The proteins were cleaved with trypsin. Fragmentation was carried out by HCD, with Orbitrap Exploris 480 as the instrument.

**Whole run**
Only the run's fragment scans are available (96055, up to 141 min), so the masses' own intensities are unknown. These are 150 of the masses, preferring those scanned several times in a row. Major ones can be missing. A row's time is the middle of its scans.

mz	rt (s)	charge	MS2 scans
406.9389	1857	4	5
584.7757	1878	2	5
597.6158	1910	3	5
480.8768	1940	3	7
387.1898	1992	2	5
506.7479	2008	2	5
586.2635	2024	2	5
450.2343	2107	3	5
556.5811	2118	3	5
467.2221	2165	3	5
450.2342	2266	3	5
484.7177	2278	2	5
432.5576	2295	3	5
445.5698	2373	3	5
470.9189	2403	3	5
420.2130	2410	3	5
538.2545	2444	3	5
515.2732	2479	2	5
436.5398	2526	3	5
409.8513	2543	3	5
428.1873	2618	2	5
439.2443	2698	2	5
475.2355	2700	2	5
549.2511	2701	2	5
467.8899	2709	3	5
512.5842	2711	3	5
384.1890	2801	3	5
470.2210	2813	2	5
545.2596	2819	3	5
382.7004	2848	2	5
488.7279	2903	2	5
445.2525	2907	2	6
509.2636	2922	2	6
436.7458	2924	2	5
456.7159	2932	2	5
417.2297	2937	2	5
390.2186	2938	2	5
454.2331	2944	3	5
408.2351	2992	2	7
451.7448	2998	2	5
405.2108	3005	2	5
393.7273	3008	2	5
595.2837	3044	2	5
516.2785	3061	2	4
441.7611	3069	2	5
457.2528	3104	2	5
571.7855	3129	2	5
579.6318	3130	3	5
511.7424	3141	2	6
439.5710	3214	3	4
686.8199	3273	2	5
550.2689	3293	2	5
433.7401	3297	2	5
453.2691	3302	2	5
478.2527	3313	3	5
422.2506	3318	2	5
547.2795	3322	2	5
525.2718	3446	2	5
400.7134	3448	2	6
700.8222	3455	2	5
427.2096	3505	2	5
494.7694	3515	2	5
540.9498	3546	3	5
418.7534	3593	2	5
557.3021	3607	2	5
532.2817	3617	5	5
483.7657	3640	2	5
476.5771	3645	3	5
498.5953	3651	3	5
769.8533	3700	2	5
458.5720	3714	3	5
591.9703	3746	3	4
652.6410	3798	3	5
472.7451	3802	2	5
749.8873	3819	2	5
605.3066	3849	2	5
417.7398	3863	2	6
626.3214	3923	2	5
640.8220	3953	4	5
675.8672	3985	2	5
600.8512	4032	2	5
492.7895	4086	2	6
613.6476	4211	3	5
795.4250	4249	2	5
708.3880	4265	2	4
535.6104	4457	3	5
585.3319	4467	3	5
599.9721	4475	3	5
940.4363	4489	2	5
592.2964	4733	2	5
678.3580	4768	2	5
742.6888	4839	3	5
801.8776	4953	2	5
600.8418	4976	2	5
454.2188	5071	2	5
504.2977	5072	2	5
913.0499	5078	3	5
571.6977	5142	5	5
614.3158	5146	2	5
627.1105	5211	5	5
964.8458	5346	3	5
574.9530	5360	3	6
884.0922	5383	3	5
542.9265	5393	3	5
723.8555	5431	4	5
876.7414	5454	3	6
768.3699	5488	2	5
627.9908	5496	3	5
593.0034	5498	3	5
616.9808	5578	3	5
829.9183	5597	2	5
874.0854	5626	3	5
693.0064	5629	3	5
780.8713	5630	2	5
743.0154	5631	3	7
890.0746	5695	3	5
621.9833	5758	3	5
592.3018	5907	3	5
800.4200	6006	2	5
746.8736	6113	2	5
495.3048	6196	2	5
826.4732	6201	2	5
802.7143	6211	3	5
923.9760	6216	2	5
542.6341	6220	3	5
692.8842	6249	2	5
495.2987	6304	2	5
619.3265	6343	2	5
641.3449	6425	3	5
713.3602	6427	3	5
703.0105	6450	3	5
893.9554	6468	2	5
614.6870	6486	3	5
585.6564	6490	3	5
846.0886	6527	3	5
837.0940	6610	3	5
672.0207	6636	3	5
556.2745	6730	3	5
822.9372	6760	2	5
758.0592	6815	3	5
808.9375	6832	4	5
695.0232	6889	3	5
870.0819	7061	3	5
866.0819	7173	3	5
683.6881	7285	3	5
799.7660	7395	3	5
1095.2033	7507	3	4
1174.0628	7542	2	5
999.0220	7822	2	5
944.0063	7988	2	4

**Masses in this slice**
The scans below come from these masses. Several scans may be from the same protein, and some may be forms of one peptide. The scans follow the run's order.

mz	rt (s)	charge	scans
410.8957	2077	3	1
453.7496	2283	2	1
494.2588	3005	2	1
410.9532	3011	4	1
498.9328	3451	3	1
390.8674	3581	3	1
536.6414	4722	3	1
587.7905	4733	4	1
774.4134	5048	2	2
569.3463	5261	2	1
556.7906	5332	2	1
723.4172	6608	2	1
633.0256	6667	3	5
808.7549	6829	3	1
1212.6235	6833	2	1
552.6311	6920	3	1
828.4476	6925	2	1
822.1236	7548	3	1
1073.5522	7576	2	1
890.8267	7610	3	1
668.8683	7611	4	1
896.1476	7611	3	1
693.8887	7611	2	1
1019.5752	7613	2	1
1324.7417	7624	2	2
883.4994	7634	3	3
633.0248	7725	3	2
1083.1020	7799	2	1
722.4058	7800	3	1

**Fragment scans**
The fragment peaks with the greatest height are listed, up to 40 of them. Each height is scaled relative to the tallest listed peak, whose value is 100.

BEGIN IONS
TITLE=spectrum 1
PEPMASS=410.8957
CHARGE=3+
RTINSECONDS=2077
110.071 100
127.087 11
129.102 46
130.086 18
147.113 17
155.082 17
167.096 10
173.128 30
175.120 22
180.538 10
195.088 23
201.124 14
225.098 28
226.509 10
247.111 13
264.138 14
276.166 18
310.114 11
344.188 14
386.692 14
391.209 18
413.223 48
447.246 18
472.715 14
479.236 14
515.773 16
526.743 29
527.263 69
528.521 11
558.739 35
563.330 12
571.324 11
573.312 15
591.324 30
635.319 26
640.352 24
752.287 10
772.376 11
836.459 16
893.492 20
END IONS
Peptide call: LSHGPVINHTR
Confidence: 99%
Protein: ATP-binding component of ABC transporter (RL0517, Q1MLZ3, Rhizobium johnstonii)
Assignments:
  175.12 y1
  276.17 y2
  413.22 y3
  527.26 y4
  264.14 y4++
  640.35 y5
  836.46 y7
  893.49 y8
  447.25 y8++
  515.77 y9++
  344.19 y9+++
  201.12 b2
  591.32 b6
  573.31 b6-H2O
  173.13 a2
  563.33 a6
  127.09 int GP-CO
  155.08 int GP
  195.09 int HG
  225.10 int SH
  391.21 int HGPV
  110.07 Imm-H

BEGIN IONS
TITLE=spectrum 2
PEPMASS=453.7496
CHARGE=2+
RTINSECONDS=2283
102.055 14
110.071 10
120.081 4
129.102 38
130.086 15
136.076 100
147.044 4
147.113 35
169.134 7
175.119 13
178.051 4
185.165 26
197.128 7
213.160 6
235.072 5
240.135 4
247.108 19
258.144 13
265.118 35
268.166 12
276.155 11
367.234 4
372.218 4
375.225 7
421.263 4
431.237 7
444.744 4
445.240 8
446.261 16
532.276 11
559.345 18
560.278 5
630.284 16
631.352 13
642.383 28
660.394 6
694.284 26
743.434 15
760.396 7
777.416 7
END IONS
Peptide call: FAELVAEK
Confidence: 65%
Assignments:
  147.11 y1
  276.16 y2
  446.26 y4
  559.35 y5
  631.35 b6
  760.40 b7
  129.10 y1-H2O
  130.09 y1-NH3
  258.14 y2-H2O
  444.74 precursor-H2O++
  445.24 precursor-NH3++
  102.06 Imm-E
  120.08 Imm-F

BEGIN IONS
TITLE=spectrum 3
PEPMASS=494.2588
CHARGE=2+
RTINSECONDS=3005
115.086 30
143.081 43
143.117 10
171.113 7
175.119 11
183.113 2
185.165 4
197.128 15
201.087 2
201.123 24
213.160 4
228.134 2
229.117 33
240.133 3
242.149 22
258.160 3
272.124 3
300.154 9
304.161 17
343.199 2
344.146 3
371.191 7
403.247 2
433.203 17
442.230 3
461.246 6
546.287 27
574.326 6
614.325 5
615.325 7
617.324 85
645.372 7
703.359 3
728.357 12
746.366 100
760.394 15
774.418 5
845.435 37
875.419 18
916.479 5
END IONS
Peptide call: AAVEALEER
Confidence: 99%
Protein: Large ribosomal subunit protein uL4 (rplD, Q1MIE0, Rhizobium johnstonii)
Assignments:
  175.12 y1
  304.16 y2
  433.20 y3
  546.29 y4
  617.32 y5
  746.37 y6
  845.44 y7
  916.48 y8
  143.08 b2
  242.15 b3
  371.19 b4
  442.23 b5
  728.36 y6-H2O
  115.09 a2
  343.20 a4
  143.12 int AV-CO
  171.11 int AV
  201.09 int EA
  201.12 int VE-CO
  229.12 int VE
  300.15 int AVE

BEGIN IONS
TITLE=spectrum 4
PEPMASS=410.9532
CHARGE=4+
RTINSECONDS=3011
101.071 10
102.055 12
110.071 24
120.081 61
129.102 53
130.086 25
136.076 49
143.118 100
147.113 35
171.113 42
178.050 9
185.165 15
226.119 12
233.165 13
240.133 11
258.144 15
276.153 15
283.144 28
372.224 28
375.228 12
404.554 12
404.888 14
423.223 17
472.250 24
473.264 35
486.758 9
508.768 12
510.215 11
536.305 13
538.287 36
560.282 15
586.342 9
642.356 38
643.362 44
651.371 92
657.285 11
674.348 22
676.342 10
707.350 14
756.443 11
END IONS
Peptide call: not identified

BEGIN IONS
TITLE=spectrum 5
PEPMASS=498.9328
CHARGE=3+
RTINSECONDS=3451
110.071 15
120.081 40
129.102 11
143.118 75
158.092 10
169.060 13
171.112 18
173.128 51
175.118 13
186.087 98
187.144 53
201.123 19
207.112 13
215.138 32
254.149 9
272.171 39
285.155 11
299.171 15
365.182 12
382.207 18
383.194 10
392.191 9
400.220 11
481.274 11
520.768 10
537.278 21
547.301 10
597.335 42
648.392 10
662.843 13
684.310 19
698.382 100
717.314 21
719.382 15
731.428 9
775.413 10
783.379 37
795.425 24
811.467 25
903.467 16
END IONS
Peptide call: GINAVHQEVVLC[Carbamidomethyl]R
Confidence: 99%
Protein: ATP-binding component of ABC transporter (RL0517, Q1MLZ3, Rhizobium johnstonii)
Assignments:
  175.12 y1
  547.30 y4
  775.41 y6
  903.47 y7
  520.77 y8++
  662.84 y11++
  719.38 y12++
  171.11 b2
  285.16 b3
  158.09 y1-NH3
  143.12 a2
  299.17 int INA
  110.07 Imm-H

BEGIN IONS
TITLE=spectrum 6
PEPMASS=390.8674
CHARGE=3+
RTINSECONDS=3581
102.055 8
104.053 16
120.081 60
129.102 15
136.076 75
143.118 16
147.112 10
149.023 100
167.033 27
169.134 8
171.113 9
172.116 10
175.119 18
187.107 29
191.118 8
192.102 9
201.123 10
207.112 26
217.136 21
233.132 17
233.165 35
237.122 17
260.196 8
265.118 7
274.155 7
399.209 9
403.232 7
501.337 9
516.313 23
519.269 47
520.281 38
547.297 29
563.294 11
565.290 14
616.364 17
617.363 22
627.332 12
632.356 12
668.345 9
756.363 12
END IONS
Peptide call: MIGLEEVSHR
Confidence: 99%
Protein: ATP-binding component of ABC transporter (RL0517, Q1MLZ3, Rhizobium johnstonii)
Assignments:
  175.12 y1
  399.21 y3
  756.36 y6
  520.28 y9++
  217.14 a2
  274.16 a3
  102.06 Imm-E
  104.05 Imm-M

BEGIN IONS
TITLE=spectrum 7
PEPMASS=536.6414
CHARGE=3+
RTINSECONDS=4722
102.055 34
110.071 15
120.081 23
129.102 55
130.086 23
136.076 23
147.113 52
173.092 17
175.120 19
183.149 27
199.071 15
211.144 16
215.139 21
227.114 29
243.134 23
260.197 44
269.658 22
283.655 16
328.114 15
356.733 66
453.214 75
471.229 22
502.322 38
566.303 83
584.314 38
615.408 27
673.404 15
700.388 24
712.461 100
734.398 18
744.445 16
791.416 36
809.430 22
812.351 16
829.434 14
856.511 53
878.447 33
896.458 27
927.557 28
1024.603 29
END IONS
Peptide call: EANRIPAGSPILELK
Confidence: 99%
Protein: ATP-binding component of ABC transporter (RL0517, Q1MLZ3, Rhizobium johnstonii)
Assignments:
  147.11 y1
  260.20 y2
  502.32 y4
  615.41 y5
  712.46 y6
  356.73 y6++
  856.51 y8
  927.56 y9
  1024.60 y10
  471.23 b4
  584.31 b5
  809.43 b8
  896.46 b9
  129.10 y1-H2O
  130.09 y1-NH3
  227.11 b4-H2O++
  566.30 b5-H2O
  283.66 b5-H2O++
  734.40 b7-H2O
  791.42 b8-H2O
  878.45 b9-H2O
  102.06 a1
  173.09 a2
  183.15 int IP-CO
  211.14 int IP
  215.14 int LE-CO
  243.13 int LE

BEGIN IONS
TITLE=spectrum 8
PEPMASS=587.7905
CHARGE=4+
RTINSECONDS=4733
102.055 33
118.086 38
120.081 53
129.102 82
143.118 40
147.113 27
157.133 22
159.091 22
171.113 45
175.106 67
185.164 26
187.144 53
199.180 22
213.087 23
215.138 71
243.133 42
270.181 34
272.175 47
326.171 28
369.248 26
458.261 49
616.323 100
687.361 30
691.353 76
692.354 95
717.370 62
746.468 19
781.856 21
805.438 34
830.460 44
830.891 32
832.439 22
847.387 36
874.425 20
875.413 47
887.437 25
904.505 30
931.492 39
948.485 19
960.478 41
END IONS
Peptide call: IVASHDYHAATHEEVLSEAIGV
Confidence: 60%
Protein: ATP-binding component of ABC transporter (RL0517, Q1MLZ3, Rhizobium johnstonii), if the peptide is right
Assignments:
  118.09 y1
  175.11 y2
  830.89 b15++
  887.44 b16++
  270.18 y3-H2O
  185.16 a2
  102.06 Imm-E

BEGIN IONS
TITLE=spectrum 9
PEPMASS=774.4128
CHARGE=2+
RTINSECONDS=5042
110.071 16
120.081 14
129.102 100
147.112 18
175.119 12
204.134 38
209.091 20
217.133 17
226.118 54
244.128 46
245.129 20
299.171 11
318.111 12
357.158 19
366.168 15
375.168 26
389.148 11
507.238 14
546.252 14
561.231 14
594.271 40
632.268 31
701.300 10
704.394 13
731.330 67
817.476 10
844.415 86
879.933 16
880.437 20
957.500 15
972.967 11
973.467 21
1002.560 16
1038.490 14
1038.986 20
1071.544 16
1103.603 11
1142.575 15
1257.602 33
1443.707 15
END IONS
Peptide call: LTETTGQLSTIIDR
Confidence: 90%
Protein: Transmembrane protein (pRL110264, Q1M6C3, Rhizobium johnstonii)
Assignments:
  175.12 y1
  704.39 y6
  817.48 y7
  1002.56 y9
  1103.60 y10
Another precursor seems to contribute: DKMGEAPFSVDANLLHSSSEGK, 3+, precursor 773.70. Ions: y1 147.11, y2 204.13, b2 244.13, b3 375.17, y5 507.24, b5 561.23, y6 594.27, b6 632.27, y7 731.33, y8 844.42, y9 957.50, y10 1071.54, y11 1142.58, y12 1257.60, y14 1443.71

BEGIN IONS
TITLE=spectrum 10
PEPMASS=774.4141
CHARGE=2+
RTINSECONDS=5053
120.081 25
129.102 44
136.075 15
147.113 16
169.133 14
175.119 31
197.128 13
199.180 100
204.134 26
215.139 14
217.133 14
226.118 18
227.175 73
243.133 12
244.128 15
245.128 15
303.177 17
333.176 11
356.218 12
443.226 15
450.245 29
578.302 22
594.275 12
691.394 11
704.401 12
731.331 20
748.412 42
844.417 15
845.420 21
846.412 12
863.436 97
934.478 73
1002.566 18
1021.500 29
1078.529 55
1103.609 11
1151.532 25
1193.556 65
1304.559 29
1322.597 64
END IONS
The same precursor as scan 9 and at about the same time. Recurring here: scan 9's y1, y6, y9 and y10.
Peptide call: LTETTGQLSTIIDR
Confidence: 90%
Protein: Transmembrane protein (pRL110264, Q1M6C3, Rhizobium johnstonii)
Assignments:
  175.12 y1
  704.40 y6
  1002.57 y9
  1103.61 y10
  215.14 b2
  197.13 b2-H2O
Another precursor seems to contribute: DKMGEAPFSVDANLLHSSSEGK, 3+, precursor 773.70. Ions: y1 147.11, y2 204.13, b2 244.13, y3 333.18, y6 594.28, y7 731.33, y8 844.42

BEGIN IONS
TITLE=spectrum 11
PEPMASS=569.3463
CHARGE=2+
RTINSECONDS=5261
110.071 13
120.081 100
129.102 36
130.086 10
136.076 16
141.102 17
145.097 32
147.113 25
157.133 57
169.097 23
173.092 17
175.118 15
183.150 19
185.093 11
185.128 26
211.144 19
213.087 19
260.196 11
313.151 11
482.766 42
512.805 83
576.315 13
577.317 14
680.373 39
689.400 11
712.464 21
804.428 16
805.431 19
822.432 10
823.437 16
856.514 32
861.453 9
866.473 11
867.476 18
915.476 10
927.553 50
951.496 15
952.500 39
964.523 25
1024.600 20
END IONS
Compared with scan 7, the neutral mass is about 470.22 Da lighter. The peaks in common include that scan's y1, y2, y6, y8, y9 and y10.
Peptide call: IPAGSPILELK
Confidence: 99%
Protein: ATP-binding component of ABC transporter (RL0517, Q1MLZ3, Rhizobium johnstonii)
Assignments:
  147.11 y1
  260.20 y2
  712.46 y6
  856.51 y8
  927.55 y9
  1024.60 y10
  512.81 y10++
  211.14 b2
  129.10 y1-H2O
  130.09 y1-NH3
  183.15 a2
  313.15 int PAGS

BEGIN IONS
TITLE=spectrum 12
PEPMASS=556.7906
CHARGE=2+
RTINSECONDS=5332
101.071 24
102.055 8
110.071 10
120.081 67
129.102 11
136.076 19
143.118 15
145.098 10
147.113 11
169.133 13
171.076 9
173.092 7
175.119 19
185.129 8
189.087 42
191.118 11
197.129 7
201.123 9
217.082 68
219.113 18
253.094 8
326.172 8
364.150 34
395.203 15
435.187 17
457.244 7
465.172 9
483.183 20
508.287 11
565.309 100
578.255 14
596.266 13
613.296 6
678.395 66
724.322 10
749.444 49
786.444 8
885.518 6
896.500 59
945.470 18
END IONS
Peptide call: SEFALGLYGR
Confidence: 99%
Protein: ATP-binding component of ABC transporter (RL0517, Q1MLZ3, Rhizobium johnstonii)
Assignments:
  175.12 y1
  395.20 y3
  508.29 y4
  565.31 y5
  678.40 y6
  896.50 y8
  217.08 b2
  364.15 b3
  435.19 b4
  189.09 a2
  185.13 int AL
  191.12 int FA-CO
  219.11 int FA
  102.06 Imm-E
  120.08 Imm-F
  136.08 Imm-Y
Another precursor seems to contribute: DHETLQPVEYYFK, 3+, precursor 556.93. Ions: y1 147.11, b2 253.09, y3 457.24, b4 483.18, b5 596.27, b6 724.32, y7 945.47

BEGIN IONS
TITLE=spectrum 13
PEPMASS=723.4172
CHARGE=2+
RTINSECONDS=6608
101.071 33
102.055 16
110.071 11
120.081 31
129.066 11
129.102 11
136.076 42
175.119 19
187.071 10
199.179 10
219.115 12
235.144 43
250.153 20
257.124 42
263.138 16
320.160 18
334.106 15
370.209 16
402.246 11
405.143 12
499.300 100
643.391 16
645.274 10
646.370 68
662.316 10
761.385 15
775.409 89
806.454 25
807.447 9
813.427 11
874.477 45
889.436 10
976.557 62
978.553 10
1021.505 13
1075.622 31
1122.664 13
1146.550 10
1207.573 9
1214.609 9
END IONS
Peptide call: AGQIVGLYGLIGAGR at M+1
Confidence: 99%
Protein: ATP-binding component of ABC transporter (RL0517, Q1MLZ3, Rhizobium johnstonii)
Assignments:
  175.12 y1
  643.39 y7
  806.45 y8
  976.56 y10
  1075.62 y11
  129.07 b2
  257.12 b3
  370.21 b4
  101.07 a2
  136.08 Imm-Y

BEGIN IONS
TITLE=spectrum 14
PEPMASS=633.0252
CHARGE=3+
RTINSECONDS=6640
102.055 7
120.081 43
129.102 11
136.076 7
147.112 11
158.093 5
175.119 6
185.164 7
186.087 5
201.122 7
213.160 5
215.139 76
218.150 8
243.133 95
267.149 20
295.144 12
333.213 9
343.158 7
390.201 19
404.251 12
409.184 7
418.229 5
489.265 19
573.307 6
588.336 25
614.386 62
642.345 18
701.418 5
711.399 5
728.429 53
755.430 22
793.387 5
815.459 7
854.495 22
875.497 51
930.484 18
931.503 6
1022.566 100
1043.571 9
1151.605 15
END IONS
Peptide call: IKADDVIVIDNLVAAEAK
Confidence: 99%
Protein: Large ribosomal subunit protein uL4 (rplD, Q1MIE0, Rhizobium johnstonii)
Assignments:
  147.11 y1
  218.15 y2
  418.23 y4
  489.27 y5
  588.34 y6
  701.42 y7
  815.46 y8
  930.48 y9
  1043.57 y10
  642.35 b6
  755.43 b7
  854.50 b8
  129.10 y1-H2O
  201.12 y2-NH3
  343.16 int IDN
  102.06 Imm-E
Another precursor seems to contribute: LEFFNPIASVK, 2+, precursor 632.85. Ions: b2 243.13, y3 333.21, b3 390.20, y4 404.25, y6 614.39, y7 728.43, y8 875.50, y9 1022.57, y10 1151.61

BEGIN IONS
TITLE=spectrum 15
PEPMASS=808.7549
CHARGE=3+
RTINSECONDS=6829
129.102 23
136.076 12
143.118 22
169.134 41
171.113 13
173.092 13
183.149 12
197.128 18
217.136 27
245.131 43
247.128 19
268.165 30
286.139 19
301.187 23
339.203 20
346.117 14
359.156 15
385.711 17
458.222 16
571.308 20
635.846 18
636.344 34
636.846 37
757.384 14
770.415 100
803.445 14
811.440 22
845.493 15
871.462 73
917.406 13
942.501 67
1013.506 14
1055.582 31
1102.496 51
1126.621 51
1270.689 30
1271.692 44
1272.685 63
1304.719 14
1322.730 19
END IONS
Peptide call: TAGEVLWC[Carbamidomethyl]GQPVALATPNEAIAR
Confidence: 90%
Protein: ATP-binding component of ABC transporter (RL0517, Q1MLZ3, Rhizobium johnstonii)
Assignments:
  770.42 y7
  385.71 y7++
  871.46 y8
  942.50 y9
  1055.58 y10
  1126.62 y11
  1322.73 y13
  173.09 b2
  359.16 b4
  458.22 b5
  571.31 b6
  757.38 b7
  1102.50 b10
  1304.72 y13-H2O
  143.12 int VA-CO
  169.13 int PV-CO
  171.11 int VA
  197.13 int PV
  268.17 int PVA
  286.14 int GEV
  346.12 int C[Carbamidomethyl]GQ

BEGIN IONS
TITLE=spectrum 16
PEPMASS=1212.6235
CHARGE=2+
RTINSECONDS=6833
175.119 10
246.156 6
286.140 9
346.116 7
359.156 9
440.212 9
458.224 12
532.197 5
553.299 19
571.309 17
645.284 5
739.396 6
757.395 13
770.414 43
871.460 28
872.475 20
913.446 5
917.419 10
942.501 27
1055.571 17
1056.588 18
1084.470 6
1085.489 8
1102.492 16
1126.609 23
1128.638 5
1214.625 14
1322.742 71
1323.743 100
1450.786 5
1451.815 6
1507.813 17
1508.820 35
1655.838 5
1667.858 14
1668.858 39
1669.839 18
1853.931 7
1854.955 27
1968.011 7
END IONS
The same neutral mass as scan 15, at another charge and at about the same time. Shared peaks include scan 15's b7, b10, y7, y8, y9, y10, y11 and y13.
Peptide call: TAGEVLWC[Carbamidomethyl]GQPVALATPNEAIAR
Confidence: 99%
Protein: ATP-binding component of ABC transporter (RL0517, Q1MLZ3, Rhizobium johnstonii)
Assignments:
  175.12 y1
  246.16 y2
  770.41 y7
  871.46 y8
  942.50 y9
  1055.57 y10
  1126.61 y11
  1322.74 y13
  1450.79 y14
  1507.81 y15
  1667.86 y16
  1853.93 y17
  359.16 b4
  458.22 b5
  571.31 b6
  757.40 b7
  917.42 b8
  1102.49 b10
  440.21 b5-H2O
  553.30 b6-H2O
  286.14 int GEV
  346.12 int C[Carbamidomethyl]GQ
  532.20 int WC[Carbamidomethyl]GQ
  1323.74 y13 13C

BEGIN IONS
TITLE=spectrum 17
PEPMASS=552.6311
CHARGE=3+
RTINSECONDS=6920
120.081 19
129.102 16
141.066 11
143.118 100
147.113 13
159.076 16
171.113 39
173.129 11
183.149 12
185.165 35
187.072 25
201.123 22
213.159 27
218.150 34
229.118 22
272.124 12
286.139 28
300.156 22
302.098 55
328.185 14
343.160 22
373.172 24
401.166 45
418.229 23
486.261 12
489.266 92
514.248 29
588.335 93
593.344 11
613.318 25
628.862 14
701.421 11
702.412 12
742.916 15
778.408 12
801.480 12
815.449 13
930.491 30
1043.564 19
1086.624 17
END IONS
Compared with scan 14, the neutral mass is about 241.18 Da lighter. Shared peaks include that scan's y1, y2, y4, y5, y6, y7, y9 and y10. Moved by the same mass: scan 14's b6 to 401.17 (b4 here), b7 to 514.25 (b5 here), b8 to 613.32 (b6 here).
Peptide call: ADDVIVIDNLVAAEAK
Confidence: 99%
Protein: Large ribosomal subunit protein uL4 (rplD, Q1MIE0, Rhizobium johnstonii)
Assignments:
  147.11 y1
  218.15 y2
  418.23 y4
  489.27 y5
  588.34 y6
  701.42 y7
  930.49 y9
  1043.56 y10
  187.07 b2
  302.10 b3
  401.17 b4
  514.25 b5
  613.32 b6
  129.10 y1-H2O
  201.12 y2-NH3
  159.08 a2
  373.17 a4
  143.12 int VA-CO
  171.11 int VA
  185.17 int VI-CO
  213.16 int VI
  229.12 int ID
  272.12 int AAE
  328.19 int DVI
  343.16 int IDN

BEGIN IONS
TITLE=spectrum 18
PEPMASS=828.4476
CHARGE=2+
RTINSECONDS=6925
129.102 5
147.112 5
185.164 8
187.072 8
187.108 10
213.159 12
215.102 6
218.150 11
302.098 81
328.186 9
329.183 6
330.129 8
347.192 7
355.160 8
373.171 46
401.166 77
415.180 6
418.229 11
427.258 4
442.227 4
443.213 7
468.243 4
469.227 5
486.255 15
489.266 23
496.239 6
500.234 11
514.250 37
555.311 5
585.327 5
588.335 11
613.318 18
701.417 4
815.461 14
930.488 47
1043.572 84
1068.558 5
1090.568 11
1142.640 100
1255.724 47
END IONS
The same neutral mass as scan 17, in a different charge state and at about the same time. Recurring here: scan 17's y1, y2, y4, y5, y6, y7, y9 and y10.
Peptide call: ADDVIVIDNLVAAEAK
Confidence: 99%
Protein: Large ribosomal subunit protein uL4 (rplD, Q1MIE0, Rhizobium johnstonii)
Assignments:
  147.11 y1
  218.15 y2
  347.19 y3
  418.23 y4
  489.27 y5
  588.34 y6
  701.42 y7
  815.46 y8
  930.49 y9
  1043.57 y10
  1142.64 y11
  1255.72 y12
  187.07 b2
  302.10 b3
  401.17 b4
  514.25 b5
  613.32 b6
  1068.56 b10
  129.10 y1-H2O
  329.18 y3-H2O
  496.24 b5-H2O
  373.17 a4
  486.26 a5
  585.33 a6
  185.16 int VI-CO
  187.11 int DV-CO
  213.16 int VI
  215.10 int DV
  328.19 int DVI
  330.13 int DDV
  427.26 int DVIV
  442.23 int VIDN
  443.21 int DDVI

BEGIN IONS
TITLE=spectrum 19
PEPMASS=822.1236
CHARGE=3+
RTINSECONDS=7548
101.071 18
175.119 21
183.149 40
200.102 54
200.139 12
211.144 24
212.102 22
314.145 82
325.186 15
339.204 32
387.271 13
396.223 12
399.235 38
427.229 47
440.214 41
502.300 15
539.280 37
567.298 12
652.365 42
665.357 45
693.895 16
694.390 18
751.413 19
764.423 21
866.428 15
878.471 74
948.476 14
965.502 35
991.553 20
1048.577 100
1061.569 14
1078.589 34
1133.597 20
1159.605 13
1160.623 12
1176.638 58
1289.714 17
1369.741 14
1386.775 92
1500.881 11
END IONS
Peptide call: AQNIPNIDVLPIQGINVYDIVR
Confidence: 99%
Protein: Large ribosomal subunit protein uL4 (rplD, Q1MIE0, Rhizobium johnstonii)
Assignments:
  175.12 y1
  387.27 y3
  502.30 y4
  665.36 y5
  764.42 y6
  878.47 y7
  991.55 y8
  1048.58 y9
  1176.64 y10
  1289.71 y11
  1386.78 y12
  693.90 y12++
  200.10 b2
  314.15 b3
  427.23 b4
  751.41 b7
  866.43 b8
  965.50 b9
  1078.59 b10
  1159.61 y10-NH3
  1369.74 y12-NH3
  948.48 b9-NH3
  1061.57 b10-NH3
  399.24 a4
  183.15 int IP-CO
  211.14 int IP
  212.10 int PN
  325.19 int NIP
  339.20 int PIQ
  396.22 int PIQG
  440.21 int PNID
  539.28 int PNIDV
  652.37 int PNIDVL
  101.07 Imm-Q

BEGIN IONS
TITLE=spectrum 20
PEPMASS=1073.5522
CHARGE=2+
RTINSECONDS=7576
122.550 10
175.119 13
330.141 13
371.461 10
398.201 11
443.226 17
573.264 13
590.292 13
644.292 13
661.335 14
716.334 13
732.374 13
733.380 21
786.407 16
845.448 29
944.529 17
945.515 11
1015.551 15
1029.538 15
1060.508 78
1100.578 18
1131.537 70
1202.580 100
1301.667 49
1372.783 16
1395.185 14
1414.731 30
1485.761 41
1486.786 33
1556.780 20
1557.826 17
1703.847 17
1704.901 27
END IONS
Peptide call: ASGNIFAALVAAPDDALSWTR
Confidence: 99%
Protein: CENP-V/GFA domain-containing protein (RL2332, Q1MGU6, Rhizobium johnstonii)
Assignments:
  175.12 y1
  1060.51 y9
  1131.54 y10
  1202.58 y11
  1301.67 y12
  1414.73 y13
  1485.76 y14
  1556.78 y15
  1703.85 y16
  330.14 b4
  443.23 b5
  590.29 b6
  661.34 b7
  732.37 b8
  845.45 b9
  944.53 b10
  1015.55 b11
  1029.54 y20-NH3++
  573.26 b6-NH3
  644.29 b7-NH3

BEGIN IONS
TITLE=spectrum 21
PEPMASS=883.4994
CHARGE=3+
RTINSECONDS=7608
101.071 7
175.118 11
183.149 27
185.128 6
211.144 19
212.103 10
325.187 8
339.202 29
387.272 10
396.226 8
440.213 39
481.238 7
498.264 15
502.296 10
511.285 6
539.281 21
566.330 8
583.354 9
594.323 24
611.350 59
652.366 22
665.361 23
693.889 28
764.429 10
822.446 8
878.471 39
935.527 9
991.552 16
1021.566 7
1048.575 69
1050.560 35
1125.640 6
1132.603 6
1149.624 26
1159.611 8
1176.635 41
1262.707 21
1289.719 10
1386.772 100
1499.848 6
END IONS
Compared with scan 19, this peptide measures about 184.13 Da heavier. The peaks in common include scan 19's y6, y7, y8, y9, y10, y11, y12 and y12++. Moved by the same mass: that scan's b3 to 498.26 (b5 here), b4 to 611.35 (b6 here), b7 to 935.53 (b9 here), b8 to 1050.56 (b10 here), b9 to 1149.62 (b11 here).
Peptide call: LAAQNIPNIDVLPIQGINVYDIVR
Confidence: 99%
Protein: Large ribosomal subunit protein uL4 (rplD, Q1MIE0, Rhizobium johnstonii)
Assignments:
  175.12 y1
  387.27 y3
  502.30 y4
  665.36 y5
  764.43 y6
  878.47 y7
  991.55 y8
  1048.58 y9
  1176.64 y10
  1289.72 y11
  1386.77 y12
  693.89 y12++
  1499.85 y13
  185.13 b2
  498.26 b5
  611.35 b6
  822.45 b8
  935.53 b9
  1050.56 b10
  1149.62 b11
  1262.71 b12
  1159.61 y10-NH3
  481.24 b5-NH3
  594.32 b6-NH3
  1132.60 b11-NH3
  583.35 a6
  183.15 int IP-CO
  211.14 int IP
  212.10 int PN
  325.19 int NIP
  339.20 int PIQ
  396.23 int PIQG
  440.21 int PNID
  539.28 int PNIDV
  652.37 int PNIDVL
  101.07 Imm-Q

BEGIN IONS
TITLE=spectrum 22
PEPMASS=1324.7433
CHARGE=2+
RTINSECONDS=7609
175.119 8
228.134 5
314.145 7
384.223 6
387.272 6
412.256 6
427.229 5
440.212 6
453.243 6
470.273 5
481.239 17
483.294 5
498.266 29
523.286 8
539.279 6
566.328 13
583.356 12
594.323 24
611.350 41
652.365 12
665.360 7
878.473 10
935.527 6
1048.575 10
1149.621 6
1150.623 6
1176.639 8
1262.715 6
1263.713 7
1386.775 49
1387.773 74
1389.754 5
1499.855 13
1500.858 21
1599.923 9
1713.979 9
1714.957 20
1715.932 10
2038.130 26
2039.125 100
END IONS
The same neutral mass as scan 21, in a different charge state and at about the same time. The peaks in common include scan 21's y1, y3, y5, y7, y9, y10, y12 and y13.
Peptide call: LAAQNIPNIDVLPIQGINVYDIVR
Confidence: 99%
Protein: Large ribosomal subunit protein uL4 (rplD, Q1MIE0, Rhizobium johnstonii)
Assignments:
  175.12 y1
  387.27 y3
  665.36 y5
  878.47 y7
  1048.58 y9
  1176.64 y10
  1386.78 y12
  1499.86 y13
  2038.13 y18
  384.22 b4
  498.27 b5
  611.35 b6
  935.53 b9
  1149.62 b11
  1262.72 b12
  481.24 b5-NH3
  594.32 b6-NH3
  470.27 a5
  583.36 a6
  228.13 int NI
  314.15 int AQN
  412.26 int IQGI
  427.23 int AQNI
  440.21 int PNID
  453.24 int QNIP
  539.28 int PNIDV
  652.37 int PNIDVL
  1150.62 b11 13C
  1263.71 b12 13C
  1387.77 y12 13C
  1500.86 y13 13C

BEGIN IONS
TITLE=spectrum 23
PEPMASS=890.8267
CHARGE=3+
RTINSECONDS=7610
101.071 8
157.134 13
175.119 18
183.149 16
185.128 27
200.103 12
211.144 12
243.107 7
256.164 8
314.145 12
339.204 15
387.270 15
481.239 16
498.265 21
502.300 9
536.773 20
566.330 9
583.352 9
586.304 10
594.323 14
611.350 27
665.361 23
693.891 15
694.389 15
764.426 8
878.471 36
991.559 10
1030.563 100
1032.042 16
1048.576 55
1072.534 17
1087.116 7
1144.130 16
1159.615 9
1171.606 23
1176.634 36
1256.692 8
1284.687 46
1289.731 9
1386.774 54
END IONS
Relative to scan 21, the neutral mass is about 21.98 Da heavier. Shared peaks include that scan's y6, y7, y8, y9, y10, y11, y12 and y12++. Moved by the same mass: that scan's b10 to 1072.53, b11 to 1171.61, b12 to 1284.69.
Peptide call: LAAQNIPNIDVLPIQGINVYDIVR and a sodium ion in place of a proton (+21.982 Da), position not fixed by the fragments
Confidence: 90%
Protein: Large ribosomal subunit protein uL4 (rplD, Q1MIE0, Rhizobium johnstonii)
Assignments:
  175.12 y1
  387.27 y3
  502.30 y4
  665.36 y5
  764.43 y6
  878.47 y7
  991.56 y8
  1048.58 y9
  1176.63 y10
  1289.73 y11
  1386.77 y12
  693.89 y12++
  1030.56 y18++
  1087.12 y19++
  1144.13 y20++
  185.13 b2
  256.16 b3
  498.27 b5
  611.35 b6
  1072.53 b10
  1171.61 b11
  1284.69 b12
  1159.62 y10-NH3
  481.24 b5-NH3
  594.32 b6-NH3
  157.13 a2
  583.35 a6
  1256.69 a12
  183.15 int IP-CO
  200.10 int AQ
  211.14 int IP
  243.11 int QN
  314.15 int AQN
  339.20 int PIQ
  101.07 Imm-Q
  694.39 y12++ 13C

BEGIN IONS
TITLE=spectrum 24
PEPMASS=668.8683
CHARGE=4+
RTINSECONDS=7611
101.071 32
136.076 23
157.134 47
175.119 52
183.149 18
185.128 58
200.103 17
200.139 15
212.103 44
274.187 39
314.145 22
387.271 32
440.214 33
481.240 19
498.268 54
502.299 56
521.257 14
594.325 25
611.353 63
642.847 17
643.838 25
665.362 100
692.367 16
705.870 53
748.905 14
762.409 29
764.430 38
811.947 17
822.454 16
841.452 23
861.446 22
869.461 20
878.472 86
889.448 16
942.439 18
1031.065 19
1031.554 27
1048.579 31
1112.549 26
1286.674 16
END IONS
Peptide call: not identified

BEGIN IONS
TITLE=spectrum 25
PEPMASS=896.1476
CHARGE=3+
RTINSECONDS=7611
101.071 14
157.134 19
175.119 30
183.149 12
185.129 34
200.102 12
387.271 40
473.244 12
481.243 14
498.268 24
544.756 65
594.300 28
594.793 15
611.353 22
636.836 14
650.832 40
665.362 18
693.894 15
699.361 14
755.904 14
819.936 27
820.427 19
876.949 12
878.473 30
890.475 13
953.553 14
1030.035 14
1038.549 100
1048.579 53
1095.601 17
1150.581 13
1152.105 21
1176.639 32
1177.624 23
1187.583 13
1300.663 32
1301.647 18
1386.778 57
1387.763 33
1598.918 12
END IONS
Relative to scan 21, this peptide measures about 37.94 Da heavier. Shared peaks include scan 21's y1, y3, y5, y7, y9, y10, y12 and y12++. Shifted by that mass: scan 21's b11 to 1187.58, b12 to 1300.66.
Peptide call: LAAQNIPNIDVLPIQGINVYDIVR + a calcium ion in place of two protons (+37.947 Da) (site open)
Confidence: 90%
Protein: Large ribosomal subunit protein uL4 (rplD, Q1MIE0, Rhizobium johnstonii)
Assignments:
  175.12 y1
  387.27 y3
  665.36 y5
  878.47 y7
  1048.58 y9
  1176.64 y10
  1386.78 y12
  693.89 y12++
  1598.92 y14
  1038.55 y18++
  1152.11 y20++
  185.13 b2
  498.27 b5
  611.35 b6
  1187.58 b11
  1300.66 b12
  1030.04 y18-NH3++
  481.24 b5-NH3
  157.13 a2
  890.48 precursor-NH3+++
  200.10 int AQ
  101.07 Imm-Q

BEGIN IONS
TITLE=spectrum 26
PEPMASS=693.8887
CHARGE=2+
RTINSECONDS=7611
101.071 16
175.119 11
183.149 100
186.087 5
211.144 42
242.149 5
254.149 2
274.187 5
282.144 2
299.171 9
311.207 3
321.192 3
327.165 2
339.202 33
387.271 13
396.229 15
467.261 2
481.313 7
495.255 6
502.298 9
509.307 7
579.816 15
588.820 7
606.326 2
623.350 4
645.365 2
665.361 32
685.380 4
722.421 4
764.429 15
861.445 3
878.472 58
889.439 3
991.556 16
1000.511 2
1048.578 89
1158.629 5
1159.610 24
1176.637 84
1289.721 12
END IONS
Compared with scan 19, this peptide measures about 1077.59 Da lighter. Recurring here: scan 19's y4, y5, y6, y7, y8, y9, y10 and y11.
Peptide call: PIQGINVYDIVR
Confidence: 99%
Protein: Large ribosomal subunit protein uL4 (rplD, Q1MIE0, Rhizobium johnstonii)
Assignments:
  175.12 y1
  274.19 y2
  387.27 y3
  502.30 y4
  665.36 y5
  764.43 y6
  878.47 y7
  991.56 y8
  1048.58 y9
  1176.64 y10
  588.82 y10++
  1289.72 y11
  645.37 y11++
  211.14 b2
  339.20 b3
  509.31 b5
  623.35 b6
  722.42 b7
  1000.51 b9
  861.45 y7-NH3
  1158.63 y10-H2O
  1159.61 y10-NH3
  579.82 y10-H2O++
  321.19 b3-H2O
  606.33 b6-NH3
  183.15 a2
  311.21 a3
  481.31 a5
  685.38 precursor-NH3++
  186.09 int QG
  242.15 int IQ
  299.17 int IQG
  101.07 Imm-Q

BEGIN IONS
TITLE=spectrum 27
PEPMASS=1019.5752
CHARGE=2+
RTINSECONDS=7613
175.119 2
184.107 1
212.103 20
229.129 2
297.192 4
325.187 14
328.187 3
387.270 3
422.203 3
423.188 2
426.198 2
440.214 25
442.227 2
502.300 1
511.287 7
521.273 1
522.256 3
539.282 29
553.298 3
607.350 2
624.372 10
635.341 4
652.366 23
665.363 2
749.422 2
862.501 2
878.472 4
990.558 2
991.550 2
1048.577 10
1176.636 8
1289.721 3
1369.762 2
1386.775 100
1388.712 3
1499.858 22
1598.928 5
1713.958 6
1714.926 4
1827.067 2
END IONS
Compared with scan 19, the neutral mass is about 426.21 Da lighter. Recurring here: that scan's y4, y5, y7, y8, y9, y10, y11 and y12. Shifted by that mass: scan 19's b8 to 440.21 (b4 here), b9 to 539.28 (b5 here), b10 to 652.37 (b6 here).
Peptide call: PNIDVLPIQGINVYDIVR
Confidence: 99%
Protein: Large ribosomal subunit protein uL4 (rplD, Q1MIE0, Rhizobium johnstonii)
Assignments:
  175.12 y1
  387.27 y3
  502.30 y4
  665.36 y5
  878.47 y7
  991.55 y8
  1048.58 y9
  1176.64 y10
  1289.72 y11
  1386.78 y12
  1499.86 y13
  1598.93 y14
  1713.96 y15
  212.10 b2
  325.19 b3
  440.21 b4
  539.28 b5
  652.37 b6
  749.42 b7
  862.50 b8
  990.56 b9
  422.20 b4-H2O
  423.19 b4-NH3
  521.27 b5-H2O
  522.26 b5-NH3
  635.34 b6-NH3
  184.11 a2
  297.19 a3
  511.29 a5
  624.37 a6
  328.19 int IDV
  442.23 int NIDV

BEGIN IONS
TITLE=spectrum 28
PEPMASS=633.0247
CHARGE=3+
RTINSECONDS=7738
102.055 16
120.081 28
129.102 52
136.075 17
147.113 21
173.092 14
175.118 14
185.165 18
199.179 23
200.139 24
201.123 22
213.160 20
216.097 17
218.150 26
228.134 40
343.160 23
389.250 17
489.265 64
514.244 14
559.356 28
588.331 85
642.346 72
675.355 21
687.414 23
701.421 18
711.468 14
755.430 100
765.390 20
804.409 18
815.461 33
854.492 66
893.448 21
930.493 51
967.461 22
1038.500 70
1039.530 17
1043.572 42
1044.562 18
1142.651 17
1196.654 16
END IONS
Same precursor as scan 14, but 18 min later. Shared peaks include that scan's y1, y2, y5, y6, y7, y8, y9 and y10.
Peptide call: IKADDVIVIDNLVAAEAK
Confidence: 99%
Protein: Large ribosomal subunit protein uL4 (rplD, Q1MIE0, Rhizobium johnstonii)
Assignments:
  147.11 y1
  218.15 y2
  489.27 y5
  588.33 y6
  701.42 y7
  815.46 y8
  930.49 y9
  1043.57 y10
  1142.65 y11
  642.35 b6
  755.43 b7
  854.49 b8
  1196.65 b11
  129.10 y1-H2O
  200.14 y2-H2O
  201.12 y2-NH3
  185.17 int VI-CO
  213.16 int VI
  228.13 int NL
  343.16 int IDN
  102.06 Imm-E

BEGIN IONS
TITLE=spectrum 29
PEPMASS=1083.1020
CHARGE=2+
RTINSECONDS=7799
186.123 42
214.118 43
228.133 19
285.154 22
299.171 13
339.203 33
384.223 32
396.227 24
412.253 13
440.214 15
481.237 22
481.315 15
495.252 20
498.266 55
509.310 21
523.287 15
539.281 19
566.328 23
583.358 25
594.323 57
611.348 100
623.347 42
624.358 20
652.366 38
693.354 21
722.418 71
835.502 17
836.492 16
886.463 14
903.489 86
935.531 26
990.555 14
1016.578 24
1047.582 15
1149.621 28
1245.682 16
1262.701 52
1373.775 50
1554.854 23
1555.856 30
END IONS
Relative to scan 22, this peptide measures about 483.28 Da lighter. Recurring here: that scan's b4, b5, b6, b9, b11 and b12. Moved by the same mass: that scan's y10 to 693.35 (y6 here), y12 to 903.49 (y8 here), y13 to 1016.58 (y9 here), y18 to 1554.85 (y14 here).
Peptide call: LAAQNIPNIDVLPIQGINVY
Confidence: 90%
Protein: Large ribosomal subunit protein uL4 (rplD, Q1MIE0, Rhizobium johnstonii)
Assignments:
  693.35 y6
  903.49 y8
  1016.58 y9
  1554.85 y14
  384.22 b4
  498.27 b5
  611.35 b6
  935.53 b9
  1149.62 b11
  1262.70 b12
  886.46 y8-NH3
  481.24 b5-NH3
  594.32 b6-NH3
  1245.68 b12-NH3
  583.36 a6
  186.12 int NV-CO
  214.12 int NV
  228.13 int NI
  285.15 int GIN
  299.17 int IQG
  339.20 int PIQ
  412.25 int IQGI
  440.21 int PNID
  509.31 int PIQGI
  539.28 int PNIDV
  623.35 int PIQGIN
  652.37 int PNIDVL
  1555.86 y14 13C

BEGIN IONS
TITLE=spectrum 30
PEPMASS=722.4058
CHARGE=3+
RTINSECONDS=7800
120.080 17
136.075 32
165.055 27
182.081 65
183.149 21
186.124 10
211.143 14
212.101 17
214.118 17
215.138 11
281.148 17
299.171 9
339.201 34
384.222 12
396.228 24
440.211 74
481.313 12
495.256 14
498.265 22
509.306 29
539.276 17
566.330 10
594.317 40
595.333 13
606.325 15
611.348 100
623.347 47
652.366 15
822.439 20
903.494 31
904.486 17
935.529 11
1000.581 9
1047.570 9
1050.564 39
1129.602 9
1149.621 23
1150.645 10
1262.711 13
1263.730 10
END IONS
The same neutral mass as scan 29, in a different charge state and at about the same time. Recurring here: that scan's b4, b5, b6, b9, b11, b12 and y8.
Peptide call: LAAQNIPNIDVLPIQGINVY
Confidence: 99%
Protein: Large ribosomal subunit protein uL4 (rplD, Q1MIE0, Rhizobium johnstonii)
Assignments:
  182.08 y1
  281.15 y2
  903.49 y8
  384.22 b4
  498.27 b5
  611.35 b6
  822.44 b8
  935.53 b9
  1050.56 b10
  1149.62 b11
  1262.71 b12
  594.32 b6-NH3
  183.15 int IP-CO
  186.12 int NV-CO
  211.14 int IP
  212.10 int PN
  214.12 int NV
  299.17 int IQG
  339.20 int PIQ
  440.21 int PNID
  509.31 int PIQGI
  539.28 int PNIDV
  623.35 int PIQGIN
  652.37 int PNIDVL
  136.08 Imm-Y

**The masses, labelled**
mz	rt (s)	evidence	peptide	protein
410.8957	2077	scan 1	LSHGPVINHTR	ATP-binding component of ABC transporter (Q1MLZ3)
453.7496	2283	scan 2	FAELVAEK (uncertain)	-
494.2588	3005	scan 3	AAVEALEER	rplD
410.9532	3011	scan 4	unknown	-
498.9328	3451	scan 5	GINAVHQEVVLC[Carbamidomethyl]R	ATP-binding component of ABC transporter (Q1MLZ3)
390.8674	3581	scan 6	MIGLEEVSHR	ATP-binding component of ABC transporter (Q1MLZ3)
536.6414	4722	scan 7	EANRIPAGSPILELK	ATP-binding component of ABC transporter (Q1MLZ3)
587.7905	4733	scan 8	IVASHDYHAATHEEVLSEAIGV (uncertain)	ATP-binding component of ABC transporter (Q1MLZ3), if the peptide is right
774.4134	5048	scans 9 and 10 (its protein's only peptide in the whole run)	LTETTGQLSTIIDR	Transmembrane protein (Q1M6C3) (rests on one peptide)
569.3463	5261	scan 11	IPAGSPILELK	ATP-binding component of ABC transporter (Q1MLZ3)
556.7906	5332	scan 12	SEFALGLYGR	ATP-binding component of ABC transporter (Q1MLZ3)
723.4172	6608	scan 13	AGQIVGLYGLIGAGR at M+1	ATP-binding component of ABC transporter (Q1MLZ3)
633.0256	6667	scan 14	IKADDVIVIDNLVAAEAK	rplD
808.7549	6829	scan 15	TAGEVLWC[Carbamidomethyl]GQPVALATPNEAIAR	ATP-binding component of ABC transporter (Q1MLZ3)
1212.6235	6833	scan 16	TAGEVLWC[Carbamidomethyl]GQPVALATPNEAIAR	ATP-binding component of ABC transporter (Q1MLZ3)
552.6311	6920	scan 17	ADDVIVIDNLVAAEAK	rplD
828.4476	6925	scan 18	ADDVIVIDNLVAAEAK	rplD
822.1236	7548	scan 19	AQNIPNIDVLPIQGINVYDIVR	rplD
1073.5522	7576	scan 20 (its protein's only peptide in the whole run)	ASGNIFAALVAAPDDALSWTR	CENP-V/GFA domain-containing protein (Q1MGU6) (rests on one peptide)
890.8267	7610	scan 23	LAAQNIPNIDVLPIQGINVYDIVR plus a sodium ion in place of a proton (+21.982 Da), site not determined	rplD
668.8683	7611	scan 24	unknown	-
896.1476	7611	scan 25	LAAQNIPNIDVLPIQGINVYDIVR plus a calcium ion in place of two protons (+37.947 Da), site not determined	rplD
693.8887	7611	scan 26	PIQGINVYDIVR	rplD
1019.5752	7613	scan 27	PNIDVLPIQGINVYDIVR	rplD
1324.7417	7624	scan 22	LAAQNIPNIDVLPIQGINVYDIVR	rplD
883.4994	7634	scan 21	LAAQNIPNIDVLPIQGINVYDIVR	rplD
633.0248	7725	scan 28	IKADDVIVIDNLVAAEAK	rplD
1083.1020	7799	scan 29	LAAQNIPNIDVLPIQGINVY	rplD
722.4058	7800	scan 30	LAAQNIPNIDVLPIQGINVY	rplD

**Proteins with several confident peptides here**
- Scans 1, 5, 6, 7, 11, 12, 13, 15 and 16: 8 peptides of ATP-binding component of ABC transporter (RL0517, Q1MLZ3, Rhizobium johnstonii). These scans cover residues 1-10, 19-33, 82-117, 301-325 and 383-393 of its 517 residues. Scan 8 may belong here too.
- Scans 3, 14, 17, 18, 19, 21, 22, 23, 25, 26, 27, 28, 29 and 30: 8 peptides of Large ribosomal subunit protein uL4 (rplD, Q1MIE0, Rhizobium johnstonii). These scans cover residues 117-134, 164-187 and 196-204 of its 206 residues.